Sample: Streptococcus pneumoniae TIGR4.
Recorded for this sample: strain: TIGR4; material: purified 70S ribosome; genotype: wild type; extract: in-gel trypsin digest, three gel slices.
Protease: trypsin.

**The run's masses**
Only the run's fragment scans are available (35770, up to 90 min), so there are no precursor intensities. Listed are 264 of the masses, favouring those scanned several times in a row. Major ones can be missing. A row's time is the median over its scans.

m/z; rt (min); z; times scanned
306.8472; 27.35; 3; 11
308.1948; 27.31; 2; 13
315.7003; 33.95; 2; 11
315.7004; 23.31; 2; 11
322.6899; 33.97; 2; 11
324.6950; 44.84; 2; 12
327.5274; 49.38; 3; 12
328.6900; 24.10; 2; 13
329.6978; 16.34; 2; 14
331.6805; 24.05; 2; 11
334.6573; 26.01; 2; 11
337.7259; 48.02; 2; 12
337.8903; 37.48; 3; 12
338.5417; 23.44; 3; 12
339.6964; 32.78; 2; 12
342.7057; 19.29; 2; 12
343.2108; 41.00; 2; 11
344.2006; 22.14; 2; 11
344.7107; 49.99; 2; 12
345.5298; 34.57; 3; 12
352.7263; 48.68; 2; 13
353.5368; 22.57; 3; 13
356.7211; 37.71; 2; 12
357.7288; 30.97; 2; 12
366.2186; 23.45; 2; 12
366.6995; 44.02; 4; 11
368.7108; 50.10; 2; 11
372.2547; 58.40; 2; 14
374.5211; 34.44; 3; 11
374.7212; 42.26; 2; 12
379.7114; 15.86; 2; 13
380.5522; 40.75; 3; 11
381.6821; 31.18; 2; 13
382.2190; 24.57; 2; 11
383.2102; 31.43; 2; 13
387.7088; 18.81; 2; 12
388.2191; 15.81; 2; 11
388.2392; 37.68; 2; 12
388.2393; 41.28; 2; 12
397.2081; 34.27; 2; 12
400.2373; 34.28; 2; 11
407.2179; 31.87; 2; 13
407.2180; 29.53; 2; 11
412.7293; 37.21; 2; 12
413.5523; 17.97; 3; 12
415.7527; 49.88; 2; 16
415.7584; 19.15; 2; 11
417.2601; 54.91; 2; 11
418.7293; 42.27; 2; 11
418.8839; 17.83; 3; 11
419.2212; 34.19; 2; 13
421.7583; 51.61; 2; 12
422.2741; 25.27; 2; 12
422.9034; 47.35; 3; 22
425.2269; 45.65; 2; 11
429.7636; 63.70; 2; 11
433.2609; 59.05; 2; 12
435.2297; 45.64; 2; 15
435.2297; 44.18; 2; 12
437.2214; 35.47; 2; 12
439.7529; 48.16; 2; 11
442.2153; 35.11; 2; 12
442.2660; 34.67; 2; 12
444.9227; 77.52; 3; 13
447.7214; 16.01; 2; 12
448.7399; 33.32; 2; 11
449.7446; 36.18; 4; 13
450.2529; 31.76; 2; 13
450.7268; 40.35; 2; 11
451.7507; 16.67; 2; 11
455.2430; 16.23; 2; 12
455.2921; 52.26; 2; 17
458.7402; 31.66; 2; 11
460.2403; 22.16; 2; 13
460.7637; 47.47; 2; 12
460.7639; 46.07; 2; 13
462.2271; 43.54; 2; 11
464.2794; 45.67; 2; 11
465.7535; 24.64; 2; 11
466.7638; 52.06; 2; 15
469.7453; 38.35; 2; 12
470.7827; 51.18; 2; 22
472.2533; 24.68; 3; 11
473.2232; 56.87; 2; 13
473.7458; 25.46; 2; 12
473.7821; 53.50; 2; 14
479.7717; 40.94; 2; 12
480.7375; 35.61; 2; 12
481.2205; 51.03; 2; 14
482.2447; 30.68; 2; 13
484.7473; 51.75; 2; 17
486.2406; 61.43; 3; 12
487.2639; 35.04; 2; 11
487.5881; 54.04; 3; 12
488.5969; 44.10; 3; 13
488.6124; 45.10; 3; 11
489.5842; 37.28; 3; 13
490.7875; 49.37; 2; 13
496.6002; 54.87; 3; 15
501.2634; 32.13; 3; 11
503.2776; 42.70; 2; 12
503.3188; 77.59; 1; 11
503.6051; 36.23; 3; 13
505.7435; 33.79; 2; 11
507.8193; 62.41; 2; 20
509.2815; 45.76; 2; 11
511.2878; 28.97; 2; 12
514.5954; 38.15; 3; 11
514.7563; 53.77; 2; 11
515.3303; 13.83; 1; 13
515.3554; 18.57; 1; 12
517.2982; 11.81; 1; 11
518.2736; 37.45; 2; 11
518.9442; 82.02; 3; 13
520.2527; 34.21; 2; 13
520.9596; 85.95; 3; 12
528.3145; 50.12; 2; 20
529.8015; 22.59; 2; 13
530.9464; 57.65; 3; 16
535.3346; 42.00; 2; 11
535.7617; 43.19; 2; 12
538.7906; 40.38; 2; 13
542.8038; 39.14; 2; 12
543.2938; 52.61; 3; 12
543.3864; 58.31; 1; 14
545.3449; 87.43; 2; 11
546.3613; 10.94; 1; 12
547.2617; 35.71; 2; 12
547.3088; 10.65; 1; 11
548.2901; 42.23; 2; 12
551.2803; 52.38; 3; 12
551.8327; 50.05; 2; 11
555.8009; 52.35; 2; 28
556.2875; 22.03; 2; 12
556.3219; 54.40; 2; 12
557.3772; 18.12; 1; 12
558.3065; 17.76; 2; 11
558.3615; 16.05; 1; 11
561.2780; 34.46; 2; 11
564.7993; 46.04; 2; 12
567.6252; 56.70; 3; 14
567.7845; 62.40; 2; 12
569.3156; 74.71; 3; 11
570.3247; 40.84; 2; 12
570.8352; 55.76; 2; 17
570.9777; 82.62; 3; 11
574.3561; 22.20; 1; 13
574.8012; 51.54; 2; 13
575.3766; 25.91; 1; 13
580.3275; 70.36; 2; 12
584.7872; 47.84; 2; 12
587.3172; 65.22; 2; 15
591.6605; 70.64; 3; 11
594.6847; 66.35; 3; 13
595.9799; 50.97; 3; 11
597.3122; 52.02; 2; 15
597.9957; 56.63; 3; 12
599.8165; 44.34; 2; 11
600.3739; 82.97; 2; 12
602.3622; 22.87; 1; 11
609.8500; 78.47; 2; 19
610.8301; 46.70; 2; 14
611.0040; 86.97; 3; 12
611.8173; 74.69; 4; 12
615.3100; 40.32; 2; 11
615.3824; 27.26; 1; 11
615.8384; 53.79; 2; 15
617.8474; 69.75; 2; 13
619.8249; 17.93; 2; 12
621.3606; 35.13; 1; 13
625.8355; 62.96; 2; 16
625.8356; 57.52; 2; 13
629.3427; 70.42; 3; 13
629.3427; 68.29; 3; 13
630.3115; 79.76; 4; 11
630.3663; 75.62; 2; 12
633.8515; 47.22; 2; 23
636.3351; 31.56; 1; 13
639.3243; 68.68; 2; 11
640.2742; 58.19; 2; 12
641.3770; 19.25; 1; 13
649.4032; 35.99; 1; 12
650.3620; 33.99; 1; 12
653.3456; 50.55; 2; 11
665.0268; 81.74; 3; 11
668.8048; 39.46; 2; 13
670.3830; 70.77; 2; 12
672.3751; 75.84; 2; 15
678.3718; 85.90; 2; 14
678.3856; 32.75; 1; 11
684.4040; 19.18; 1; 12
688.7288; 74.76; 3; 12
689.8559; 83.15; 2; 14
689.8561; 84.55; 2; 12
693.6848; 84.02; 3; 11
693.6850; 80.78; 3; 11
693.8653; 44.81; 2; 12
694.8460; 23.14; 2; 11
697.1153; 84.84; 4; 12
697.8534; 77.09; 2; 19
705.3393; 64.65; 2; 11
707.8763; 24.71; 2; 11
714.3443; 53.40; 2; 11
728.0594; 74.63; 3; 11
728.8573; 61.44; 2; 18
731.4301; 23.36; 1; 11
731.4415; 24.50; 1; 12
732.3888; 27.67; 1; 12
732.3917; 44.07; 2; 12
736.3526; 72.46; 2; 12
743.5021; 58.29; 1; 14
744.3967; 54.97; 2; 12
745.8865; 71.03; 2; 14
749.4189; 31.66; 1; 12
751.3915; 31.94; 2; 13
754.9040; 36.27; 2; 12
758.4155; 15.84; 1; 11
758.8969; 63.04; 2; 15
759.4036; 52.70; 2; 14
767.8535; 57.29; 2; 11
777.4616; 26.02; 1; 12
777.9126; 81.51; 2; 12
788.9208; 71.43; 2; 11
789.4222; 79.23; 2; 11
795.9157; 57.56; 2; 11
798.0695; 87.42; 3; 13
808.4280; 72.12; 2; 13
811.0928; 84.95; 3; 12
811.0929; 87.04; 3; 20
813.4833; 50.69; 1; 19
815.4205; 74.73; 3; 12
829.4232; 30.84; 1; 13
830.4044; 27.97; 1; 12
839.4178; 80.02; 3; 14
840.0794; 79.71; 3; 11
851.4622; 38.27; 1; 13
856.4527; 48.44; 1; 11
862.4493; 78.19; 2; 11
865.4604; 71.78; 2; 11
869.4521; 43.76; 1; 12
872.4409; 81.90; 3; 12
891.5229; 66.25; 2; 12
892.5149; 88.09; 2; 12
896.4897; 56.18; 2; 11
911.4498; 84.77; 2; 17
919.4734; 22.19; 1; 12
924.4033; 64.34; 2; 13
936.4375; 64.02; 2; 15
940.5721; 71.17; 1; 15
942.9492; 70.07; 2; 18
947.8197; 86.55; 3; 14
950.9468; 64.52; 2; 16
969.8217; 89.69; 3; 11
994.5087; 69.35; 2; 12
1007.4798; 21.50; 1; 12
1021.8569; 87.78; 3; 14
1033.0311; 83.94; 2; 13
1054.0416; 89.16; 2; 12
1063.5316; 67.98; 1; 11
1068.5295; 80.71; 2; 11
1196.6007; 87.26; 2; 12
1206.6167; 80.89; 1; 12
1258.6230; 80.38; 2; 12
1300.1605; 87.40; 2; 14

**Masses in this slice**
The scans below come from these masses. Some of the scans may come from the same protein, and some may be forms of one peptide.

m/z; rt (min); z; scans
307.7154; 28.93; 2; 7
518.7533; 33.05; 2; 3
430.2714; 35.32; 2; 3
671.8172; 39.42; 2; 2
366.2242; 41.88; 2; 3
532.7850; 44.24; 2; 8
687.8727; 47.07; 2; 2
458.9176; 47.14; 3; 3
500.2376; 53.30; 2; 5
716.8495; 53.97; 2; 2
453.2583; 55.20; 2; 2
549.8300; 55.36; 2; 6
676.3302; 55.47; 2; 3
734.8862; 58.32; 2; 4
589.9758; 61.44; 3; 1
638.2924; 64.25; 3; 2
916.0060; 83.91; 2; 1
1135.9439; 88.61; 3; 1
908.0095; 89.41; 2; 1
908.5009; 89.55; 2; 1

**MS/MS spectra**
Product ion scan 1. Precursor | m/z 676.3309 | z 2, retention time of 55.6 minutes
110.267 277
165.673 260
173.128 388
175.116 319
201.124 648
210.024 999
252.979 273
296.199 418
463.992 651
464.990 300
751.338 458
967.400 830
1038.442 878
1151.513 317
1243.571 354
Interpreted peaks: 175.116 = y1+ +R | 751.338 = y6+ | 967.400 = y8+ +SE | 1038.442 = y9+ +A | 1151.513 = y10+ +L | 201.124 = b2+ +VT | 296.199 = b3-H2O+ | 173.128 = a2+
Candidate sequences:
* VTLASEMQESTR [0.60]
* LSLASEMQESTR [0.30]
Different peptides fit this precursor.

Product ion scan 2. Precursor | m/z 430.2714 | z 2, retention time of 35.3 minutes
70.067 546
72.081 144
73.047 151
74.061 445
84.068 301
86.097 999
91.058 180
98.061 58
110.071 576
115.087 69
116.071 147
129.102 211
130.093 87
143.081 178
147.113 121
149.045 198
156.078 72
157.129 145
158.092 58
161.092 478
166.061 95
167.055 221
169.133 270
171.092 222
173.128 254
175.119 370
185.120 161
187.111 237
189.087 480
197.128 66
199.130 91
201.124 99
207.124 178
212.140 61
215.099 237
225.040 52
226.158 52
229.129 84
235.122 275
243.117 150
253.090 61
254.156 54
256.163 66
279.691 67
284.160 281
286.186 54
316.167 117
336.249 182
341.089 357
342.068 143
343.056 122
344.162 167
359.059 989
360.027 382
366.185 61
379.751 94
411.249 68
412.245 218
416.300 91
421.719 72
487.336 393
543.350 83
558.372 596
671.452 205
Interpreted peaks: 147.113 = y1+ +K | 416.300 = y3+ +LR | 487.336 = y4+ +A | 558.372 = y5+ +A | 279.691 = y5++ | 671.452 = y6+ +L | 379.751 = y7++ +S | 189.087 = b2+ +TS | 129.102 = y1-H2O+ | 286.186 = y2-NH3+ | 284.160 = b3-H2O+ | 74.061 = a1+ | 161.092 = a2+ | 86.097 = imm L/I
Candidate sequences:
* TSLAALRK [0.99]

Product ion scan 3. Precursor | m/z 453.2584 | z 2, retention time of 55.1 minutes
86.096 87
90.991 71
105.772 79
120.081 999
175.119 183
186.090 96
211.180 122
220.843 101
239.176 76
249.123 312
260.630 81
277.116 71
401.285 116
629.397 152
Interpreted peaks: 175.119 = y1+ +R | 401.285 = y3+ +IL | 629.397 = y5+ +EV | 277.116 = b2+ +FE | 249.123 = a2+ | 86.096 = imm L/I | 120.081 = imm F
Candidate sequences:
* FEEVILR [0.95]

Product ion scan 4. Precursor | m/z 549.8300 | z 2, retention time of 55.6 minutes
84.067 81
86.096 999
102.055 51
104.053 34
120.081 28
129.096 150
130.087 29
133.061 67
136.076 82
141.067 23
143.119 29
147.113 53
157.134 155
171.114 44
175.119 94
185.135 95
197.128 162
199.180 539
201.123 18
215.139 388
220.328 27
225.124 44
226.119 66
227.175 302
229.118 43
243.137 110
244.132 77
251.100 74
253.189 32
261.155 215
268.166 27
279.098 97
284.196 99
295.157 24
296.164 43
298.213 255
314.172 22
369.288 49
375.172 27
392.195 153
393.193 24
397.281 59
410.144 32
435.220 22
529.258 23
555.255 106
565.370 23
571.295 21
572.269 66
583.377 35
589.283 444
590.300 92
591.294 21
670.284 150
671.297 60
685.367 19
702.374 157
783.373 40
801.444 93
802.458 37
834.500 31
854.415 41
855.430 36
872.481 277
Interpreted peaks: 175.119 = y1+ +R | 702.374 = y6+ | 801.444 = y7+ +V | 872.481 = y8+ +A | 227.175 = b2+ +II | 298.213 = b3+ +A | 397.281 = b4+ +V | 572.269 = y5-NH3+ | 199.180 = a2+ | 369.288 = a4+ | 143.119 = int(AV-CO) | 171.114 = int(AV) | 284.196 = int(IAV) | 86.096 = imm L/I | 102.055 = imm E
Candidate sequences:
* IIAVLPTSER [0.99]
Likely interfering peptide: ELAIDYMNK [z=2] - 147.113 = y1+ | 261.155 = y2+ | 314.172 = b3+ | 392.195 = y3+ | 555.255 = y4+ | 670.284 = y5+ | 783.373 = y6+

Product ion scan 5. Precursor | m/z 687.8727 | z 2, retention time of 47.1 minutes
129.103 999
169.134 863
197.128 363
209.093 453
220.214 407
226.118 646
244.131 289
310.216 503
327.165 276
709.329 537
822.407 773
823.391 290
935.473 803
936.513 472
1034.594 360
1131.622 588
Interpreted peaks: 709.329 = y5+ | 822.407 = y6+ +L | 1131.622 = y9+ +PVL | 244.131 = b2+ +DK | 226.118 = b2-H2O+
Candidate sequences:
* DKPVLLYENQR [0.90]

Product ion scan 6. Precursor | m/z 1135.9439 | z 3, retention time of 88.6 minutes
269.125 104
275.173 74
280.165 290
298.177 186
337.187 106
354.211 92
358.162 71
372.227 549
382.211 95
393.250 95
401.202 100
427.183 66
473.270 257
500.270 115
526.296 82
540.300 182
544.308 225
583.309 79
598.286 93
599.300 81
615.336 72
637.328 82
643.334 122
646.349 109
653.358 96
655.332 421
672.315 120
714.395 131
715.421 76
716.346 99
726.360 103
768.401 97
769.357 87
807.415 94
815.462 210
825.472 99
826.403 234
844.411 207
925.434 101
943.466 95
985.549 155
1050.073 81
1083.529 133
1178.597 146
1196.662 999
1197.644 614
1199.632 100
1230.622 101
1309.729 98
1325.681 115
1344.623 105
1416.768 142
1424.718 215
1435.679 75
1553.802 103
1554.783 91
Interpreted peaks: 275.173 = y2+ +QK | 372.227 = y3+ +P | 473.270 = y4+ +T | 544.308 = y5+ +A | 815.462 = y8+ +TAV | 985.549 = y10+ +GL | 1196.662 = y12+ +PN | 1309.729 = y13+ +L | 1553.802 = y15+ +ED | 500.270 = b5+ | 716.346 = b7+ +TD | 844.411 = b9+ +AG | 943.466 = b10+ +V | 354.211 = y3-H2O+ | 526.296 = y5-H2O+ | 768.401 = y15-H2O++ | 583.309 = b6-H2O+ | 769.357 = b8-H2O+ | 826.403 = b9-H2O+ | 1083.529 = b12-H2O+ | 1325.681 = b14-H2O+ | 1424.718 = b15-H2O+ | 269.125 = int(PNG) | 280.165 = int(PLS-H2O) | 298.177 = int(PLS) | 358.162 = int(IED) | 401.202 = int(TADL) | 540.300 = int(PLSIE) | 655.332 = int(PLSIED)
Candidate sequences:
* VTADLTDAGVGTIEVPLSIEDLPNGLTAVATPQK [0.90]

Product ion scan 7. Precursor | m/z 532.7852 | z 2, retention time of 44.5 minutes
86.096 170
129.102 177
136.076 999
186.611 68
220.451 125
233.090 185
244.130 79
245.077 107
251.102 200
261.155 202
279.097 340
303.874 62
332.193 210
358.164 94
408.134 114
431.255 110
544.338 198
Interpreted peaks: 261.155 = y2+ +NK | 332.193 = y3+ +A | 431.255 = y4+ +V | 544.338 = y5+ +I | 279.097 = b2+ +YD | 408.134 = b3+ +E | 129.102 = y1-H2O+ | 244.130 = y2-NH3+ | 251.102 = a2+ | 245.077 = int(DE) | 86.096 = imm L/I | 136.076 = imm Y
Candidate sequences:
* YDEIIVANK [0.95]

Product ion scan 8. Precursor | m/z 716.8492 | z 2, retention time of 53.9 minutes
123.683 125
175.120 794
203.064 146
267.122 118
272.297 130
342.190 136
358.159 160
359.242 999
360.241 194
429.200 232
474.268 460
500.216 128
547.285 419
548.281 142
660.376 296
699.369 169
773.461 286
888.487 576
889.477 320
Interpreted peaks: 175.120 = y1+ +R | 547.285 = y5+ | 660.376 = y6+ +I | 773.461 = y7+ +L | 888.487 = y8+ +D | 203.064 = b2+ +SD
Candidate sequences:
* SDDNIDLISTPSR [0.99]

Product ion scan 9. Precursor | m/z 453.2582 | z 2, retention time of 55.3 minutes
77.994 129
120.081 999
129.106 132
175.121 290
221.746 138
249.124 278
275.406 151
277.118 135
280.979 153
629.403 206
Same precursor as scan 3 and at about the same time. Recurring here: scan 3's b2+, y1+ and y5+.
Interpreted peaks: 175.121 = y1+ +R | 629.403 = y5+ | 277.118 = b2+ +FE | 249.124 = a2+ | 120.081 = imm F
Candidate sequences:
* FEEVILR [0.90]

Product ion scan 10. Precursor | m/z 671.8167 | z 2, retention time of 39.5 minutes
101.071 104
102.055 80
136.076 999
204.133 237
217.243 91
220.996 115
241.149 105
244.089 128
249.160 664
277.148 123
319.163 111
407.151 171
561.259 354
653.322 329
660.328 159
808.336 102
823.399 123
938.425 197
Interpreted peaks: 204.133 = y2+ +GK | 319.163 = y3+ +D | 561.259 = y5+ +NQ | 660.328 = y6+ +V | 823.399 = y7+ +Y | 938.425 = y8+ +D | 249.160 = a2+ | 101.071 = imm Q | 136.076 = imm Y
Candidate sequences:
* LYQDYVNQDGK [0.99]

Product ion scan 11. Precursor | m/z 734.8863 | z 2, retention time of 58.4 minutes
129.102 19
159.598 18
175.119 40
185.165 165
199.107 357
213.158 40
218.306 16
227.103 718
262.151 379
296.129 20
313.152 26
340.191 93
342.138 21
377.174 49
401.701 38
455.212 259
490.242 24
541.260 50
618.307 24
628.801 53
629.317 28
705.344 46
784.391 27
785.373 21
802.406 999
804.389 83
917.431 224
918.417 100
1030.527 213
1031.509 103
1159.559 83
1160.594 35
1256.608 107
Interpreted peaks: 175.119 = y1+ +R | 262.151 = y2+ +S | 377.174 = y3+ +D | 705.344 = y6+ +SQI | 802.406 = y7+ +P | 401.701 = y7++ | 917.431 = y8+ +D | 1030.527 = y9+ +I | 1159.559 = y10+ +E | 1256.608 = y11+ +P | 628.801 = y11++ | 213.158 = b2+ +IV | 784.391 = y7-H2O+ | 785.373 = y7-NH3+ | 185.165 = a2+ | 199.107 = int(PE-CO) | 227.103 = int(PE) | 313.152 = int(PSQ) | 455.212 = int(PEID) | 541.260 = int(PSQID)
Candidate sequences:
* IVPEIDPSQIDSR [0.99]

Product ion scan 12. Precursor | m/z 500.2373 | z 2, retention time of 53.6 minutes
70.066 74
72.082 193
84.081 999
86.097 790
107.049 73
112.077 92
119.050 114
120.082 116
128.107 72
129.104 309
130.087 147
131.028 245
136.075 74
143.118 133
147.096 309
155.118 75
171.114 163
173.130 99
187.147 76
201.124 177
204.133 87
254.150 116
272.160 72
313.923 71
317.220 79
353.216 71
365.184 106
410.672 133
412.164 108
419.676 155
Interpreted peaks: 365.184 = y3+ +MSK | 129.104 = y1-H2O+ | 130.087 = y1-NH3+ | 72.082 = imm V | 84.081 = imm K-NH3
Candidate sequences:
* M(+15.99)MEKVMSK [0.30]
* MM(+15.99)EKVMSK [0.15]
The fragments leave the site open.

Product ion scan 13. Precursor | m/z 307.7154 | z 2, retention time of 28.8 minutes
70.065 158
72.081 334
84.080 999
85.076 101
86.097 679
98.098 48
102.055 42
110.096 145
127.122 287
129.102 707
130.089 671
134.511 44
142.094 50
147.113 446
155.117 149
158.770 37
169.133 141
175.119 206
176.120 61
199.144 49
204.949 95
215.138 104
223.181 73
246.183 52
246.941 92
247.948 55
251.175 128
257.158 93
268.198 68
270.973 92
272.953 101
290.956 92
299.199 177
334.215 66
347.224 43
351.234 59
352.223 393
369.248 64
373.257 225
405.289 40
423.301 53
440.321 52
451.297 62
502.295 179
Interpreted peaks: no ion series assigned
Candidate sequences: unassigned

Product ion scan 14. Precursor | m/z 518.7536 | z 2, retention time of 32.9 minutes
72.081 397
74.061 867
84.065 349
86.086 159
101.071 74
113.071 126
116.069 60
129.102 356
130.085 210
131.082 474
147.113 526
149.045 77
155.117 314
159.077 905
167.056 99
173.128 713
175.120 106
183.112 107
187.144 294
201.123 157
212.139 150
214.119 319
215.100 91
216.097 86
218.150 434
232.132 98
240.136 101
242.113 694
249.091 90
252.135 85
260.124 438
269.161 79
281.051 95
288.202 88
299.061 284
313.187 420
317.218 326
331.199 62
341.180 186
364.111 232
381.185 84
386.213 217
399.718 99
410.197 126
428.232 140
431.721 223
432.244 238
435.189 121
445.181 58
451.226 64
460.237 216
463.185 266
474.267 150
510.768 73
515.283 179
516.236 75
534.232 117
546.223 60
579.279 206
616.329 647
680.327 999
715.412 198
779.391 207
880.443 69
Interpreted peaks: no ion series assigned
Candidate sequences: unidentified

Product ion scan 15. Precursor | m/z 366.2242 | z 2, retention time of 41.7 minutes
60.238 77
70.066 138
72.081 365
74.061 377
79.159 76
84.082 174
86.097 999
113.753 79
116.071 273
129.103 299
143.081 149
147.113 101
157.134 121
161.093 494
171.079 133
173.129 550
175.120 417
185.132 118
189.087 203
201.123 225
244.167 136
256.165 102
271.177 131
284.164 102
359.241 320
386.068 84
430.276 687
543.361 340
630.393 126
Against scan 2, this peptide measures about 128.09 Da lighter. The peaks in common include that scan's b2+. Moved by the same mass: scan 2's y4+ to 359.241 (y3+ here), y5+ to 430.276 (y4+ here), y6+ to 543.361 (y5+ here).
Interpreted peaks: 175.120 = y1+ +R | 359.241 = y3+ +AL | 430.276 = y4+ +A | 543.361 = y5+ +L | 630.393 = y6+ +S | 189.087 = b2+ +TS | 271.177 = y2-NH3+ | 171.079 = b2-H2O+ | 284.164 = b3-H2O+ | 74.061 = a1+ | 161.093 = a2+ | 143.081 = int(AA) | 173.129 = int(SL-CO) | 201.123 = int(SL) | 256.165 = int(LAA) | 86.097 = imm L/I
Candidate sequences:
* TSLAALR [0.99]

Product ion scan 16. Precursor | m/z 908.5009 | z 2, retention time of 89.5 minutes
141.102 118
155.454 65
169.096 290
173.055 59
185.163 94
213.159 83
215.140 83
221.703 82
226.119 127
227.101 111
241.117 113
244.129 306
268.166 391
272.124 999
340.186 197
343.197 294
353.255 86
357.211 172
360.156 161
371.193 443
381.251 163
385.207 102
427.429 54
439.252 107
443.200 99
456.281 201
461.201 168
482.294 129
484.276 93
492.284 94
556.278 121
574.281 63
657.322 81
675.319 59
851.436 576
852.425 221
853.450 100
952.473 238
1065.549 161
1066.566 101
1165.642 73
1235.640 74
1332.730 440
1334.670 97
Interpreted peaks: 492.284 = y4+ | 851.436 = y7+ +PFD | 952.473 = y8+ +T | 1065.549 = y9+ +I | 1332.730 = y12+ +PAV | 173.055 = b2+ +N(+0.98)G | 272.124 = b3+ +V | 371.193 = b4+ +V | 484.276 = b5+ +L | 244.129 = a3+ | 343.197 = a4+ | 456.281 = a5+ | 141.102 = int(PA-CO) | 169.096 = int(PA) | 185.163 = int(VL-CO) | 213.159 = int(VL) | 215.140 = int(IT) | 268.166 = int(PAV) | 360.156 = int(PFD) | 381.251 = int(VLPA) | 461.201 = int(TPFD) | 482.294 = int(PAVIT)
Candidate sequences:
* N(+0.98)GVVLPAVITPFDTIMK [0.95]

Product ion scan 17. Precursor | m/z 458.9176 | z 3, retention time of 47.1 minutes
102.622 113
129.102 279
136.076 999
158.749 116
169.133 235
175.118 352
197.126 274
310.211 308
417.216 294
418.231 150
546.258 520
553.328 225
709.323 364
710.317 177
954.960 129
Interpreted peaks: 175.118 = y1+ +R | 417.216 = y3+ +NQ | 546.258 = y4+ +E | 709.323 = y5+ +Y | 553.328 = b5+ | 169.133 = int(PV-CO) | 197.126 = int(PV) | 310.211 = int(PVL) | 136.076 = imm Y
Candidate sequences:
* DKPVLLYENQR [0.99]

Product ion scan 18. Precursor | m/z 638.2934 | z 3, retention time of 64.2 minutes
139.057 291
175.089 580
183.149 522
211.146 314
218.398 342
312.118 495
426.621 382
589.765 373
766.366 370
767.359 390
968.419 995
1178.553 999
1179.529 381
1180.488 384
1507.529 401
Interpreted peaks: 766.366 = y6+ | 968.419 = y8+ +SD | 1178.553 = y10+ +PI | 175.089 = a2+ | 183.149 = int(PI-CO) | 211.146 = int(PI)
Candidate sequences:
* AMQEAGFPISDHYSGFR [0.60]

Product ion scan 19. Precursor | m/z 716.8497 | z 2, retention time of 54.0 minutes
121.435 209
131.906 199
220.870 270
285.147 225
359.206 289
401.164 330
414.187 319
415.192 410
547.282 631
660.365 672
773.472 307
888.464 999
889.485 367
Interpreted peaks: 359.206 = y3+ +PSR | 547.282 = y5+ +ST | 660.365 = y6+ +I | 888.464 = y8+ +DL
Candidate sequences:
* SDDNIDLISTPSR [0.90]

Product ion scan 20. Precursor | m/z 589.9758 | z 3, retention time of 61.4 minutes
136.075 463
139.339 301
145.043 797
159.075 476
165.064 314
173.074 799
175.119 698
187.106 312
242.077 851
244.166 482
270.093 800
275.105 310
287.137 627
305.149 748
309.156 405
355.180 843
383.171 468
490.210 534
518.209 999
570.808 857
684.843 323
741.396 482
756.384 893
Interpreted peaks: 175.119 = y1+ +R | 756.384 = y6+ | 570.808 = y9++ +LRD | 684.843 = y11++ +ID | 741.396 = y12++ +L | 159.075 = b2+ +TG | 287.137 = b3+ +Q
Candidate sequences:
* TGQLIDLRDPAEFHR [0.90]

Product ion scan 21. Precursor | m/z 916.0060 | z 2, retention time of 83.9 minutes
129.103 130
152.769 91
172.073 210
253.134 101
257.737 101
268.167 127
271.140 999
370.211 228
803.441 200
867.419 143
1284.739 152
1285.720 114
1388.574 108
Interpreted peaks: 867.419 = y7+ | 172.073 = b2+ +NG | 271.140 = b3+ +V | 370.211 = b4+ +V | 129.103 = y1-H2O+ | 253.134 = b3-H2O+ | 268.167 = int(PAV)
Candidate sequences:
* NGVVLPAVITPFDTIM(+15.99)K [0.90]

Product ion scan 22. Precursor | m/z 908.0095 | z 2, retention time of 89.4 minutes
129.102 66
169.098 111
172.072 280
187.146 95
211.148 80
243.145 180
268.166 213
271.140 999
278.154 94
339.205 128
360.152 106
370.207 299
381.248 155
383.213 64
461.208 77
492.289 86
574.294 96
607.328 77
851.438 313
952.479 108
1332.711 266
Relative to scan 16, the neutral mass is about 0.98 Da lighter. The peaks in common include scan 16's y4+, y7+, y8+ and y12+. Moved by the same mass: that scan's b2+ to 172.072, b3+ to 271.140, b4+ to 370.207.
Interpreted peaks: 278.154 = y2+ +MK | 492.289 = y4+ +TI | 851.438 = y7+ +PFD | 952.479 = y8+ +T | 1332.711 = y12+ | 172.072 = b2+ +NG | 271.140 = b3+ +V | 370.207 = b4+ +V | 129.102 = y1-H2O+ | 243.145 = a3+ | 169.098 = int(PA) | 268.166 = int(PAV) | 360.152 = int(PFD) | 381.248 = int(VLPA) | 461.208 = int(DTIM)
Candidate sequences:
* NGVVLPAVITPFDTIMK [0.99]

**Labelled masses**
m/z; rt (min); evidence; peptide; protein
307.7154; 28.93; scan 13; no label; -
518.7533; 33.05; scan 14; no label; -
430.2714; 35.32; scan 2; TSLAALRK; Rhodanese domain-containing protein (A0A0H2UP83)
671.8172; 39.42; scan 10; LYQDYVNQDGK; vanYb
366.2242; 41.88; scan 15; TSLAALR; Rhodanese domain-containing protein (A0A0H2UP83)
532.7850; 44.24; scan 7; YDEIIVANK; vanYb
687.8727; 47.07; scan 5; DKPVLLYENQR; Rhodanese domain-containing protein (A0A0H2UP83)
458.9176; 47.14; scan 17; DKPVLLYENQR; Rhodanese domain-containing protein (A0A0H2UP83)
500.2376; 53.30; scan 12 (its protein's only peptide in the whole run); M(+15.99)MEKVMSK (only a guess); DUF3883 domain-containing protein (A0A558NJY3), if the peptide is right (rests on one peptide)
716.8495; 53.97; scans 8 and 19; SDDNIDLISTPSR; DUF4097 domain-containing protein (A0A0H2UMY5)
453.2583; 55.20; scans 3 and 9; FEEVILR; DUF4097 domain-containing protein (A0A0H2UMY5)
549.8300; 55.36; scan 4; IIAVLPTSER; Lipoprotein (A0A0H2UQV5)
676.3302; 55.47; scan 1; VTLASEMQESTR (uncertain); -
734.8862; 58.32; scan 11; IVPEIDPSQIDSR; Lipoprotein (A0A0H2UQV5)
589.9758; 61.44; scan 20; TGQLIDLRDPAEFHR; Rhodanese domain-containing protein (A0A0H2UP83)
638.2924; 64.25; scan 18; AMQEAGFPISDHYSGFR (uncertain); vanYb, if the peptide is right
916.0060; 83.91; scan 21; NGVVLPAVITPFDTIM(+15.99)K; Lipoprotein (A0A0H2UQV5)
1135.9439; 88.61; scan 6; VTADLTDAGVGTIEVPLSIEDLPNGLTAVATPQK; Lipoprotein (A0A0H2UQV5)
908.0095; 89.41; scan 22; NGVVLPAVITPFDTIMK; Lipoprotein (A0A0H2UQV5)
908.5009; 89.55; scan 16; N(+0.98)GVVLPAVITPFDTIMK; Lipoprotein (A0A0H2UQV5)

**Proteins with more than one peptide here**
- Scans 2, 5, 15, 17 and 20: 4 peptides of Rhodanese domain-containing protein (SP_0678, A0A0H2UP83). These scans cover residues 42-56 and 72-90 of its 126 residues.
- Scans 3, 8, 9 and 19: 2 peptides of DUF4097 domain-containing protein (SP_0098, A0A0H2UMY5). These scans cover residues 133-139 and 290-302 of its 303 residues.
- Scans 4, 6, 11, 16, 21 and 22: 4 peptides of Lipoprotein (SP_1560, A0A0H2UQV5). These scans cover residues 93-126, 142-154, 182-191 and 208-224 of its 259 residues.
- Scans 7 and 10: 2 peptides of Carboxypeptidase (vanYb, A0AA95D6T5). These scans cover residues 70-78 and 128-138 of its 238 residues. Scan 18 may belong here too.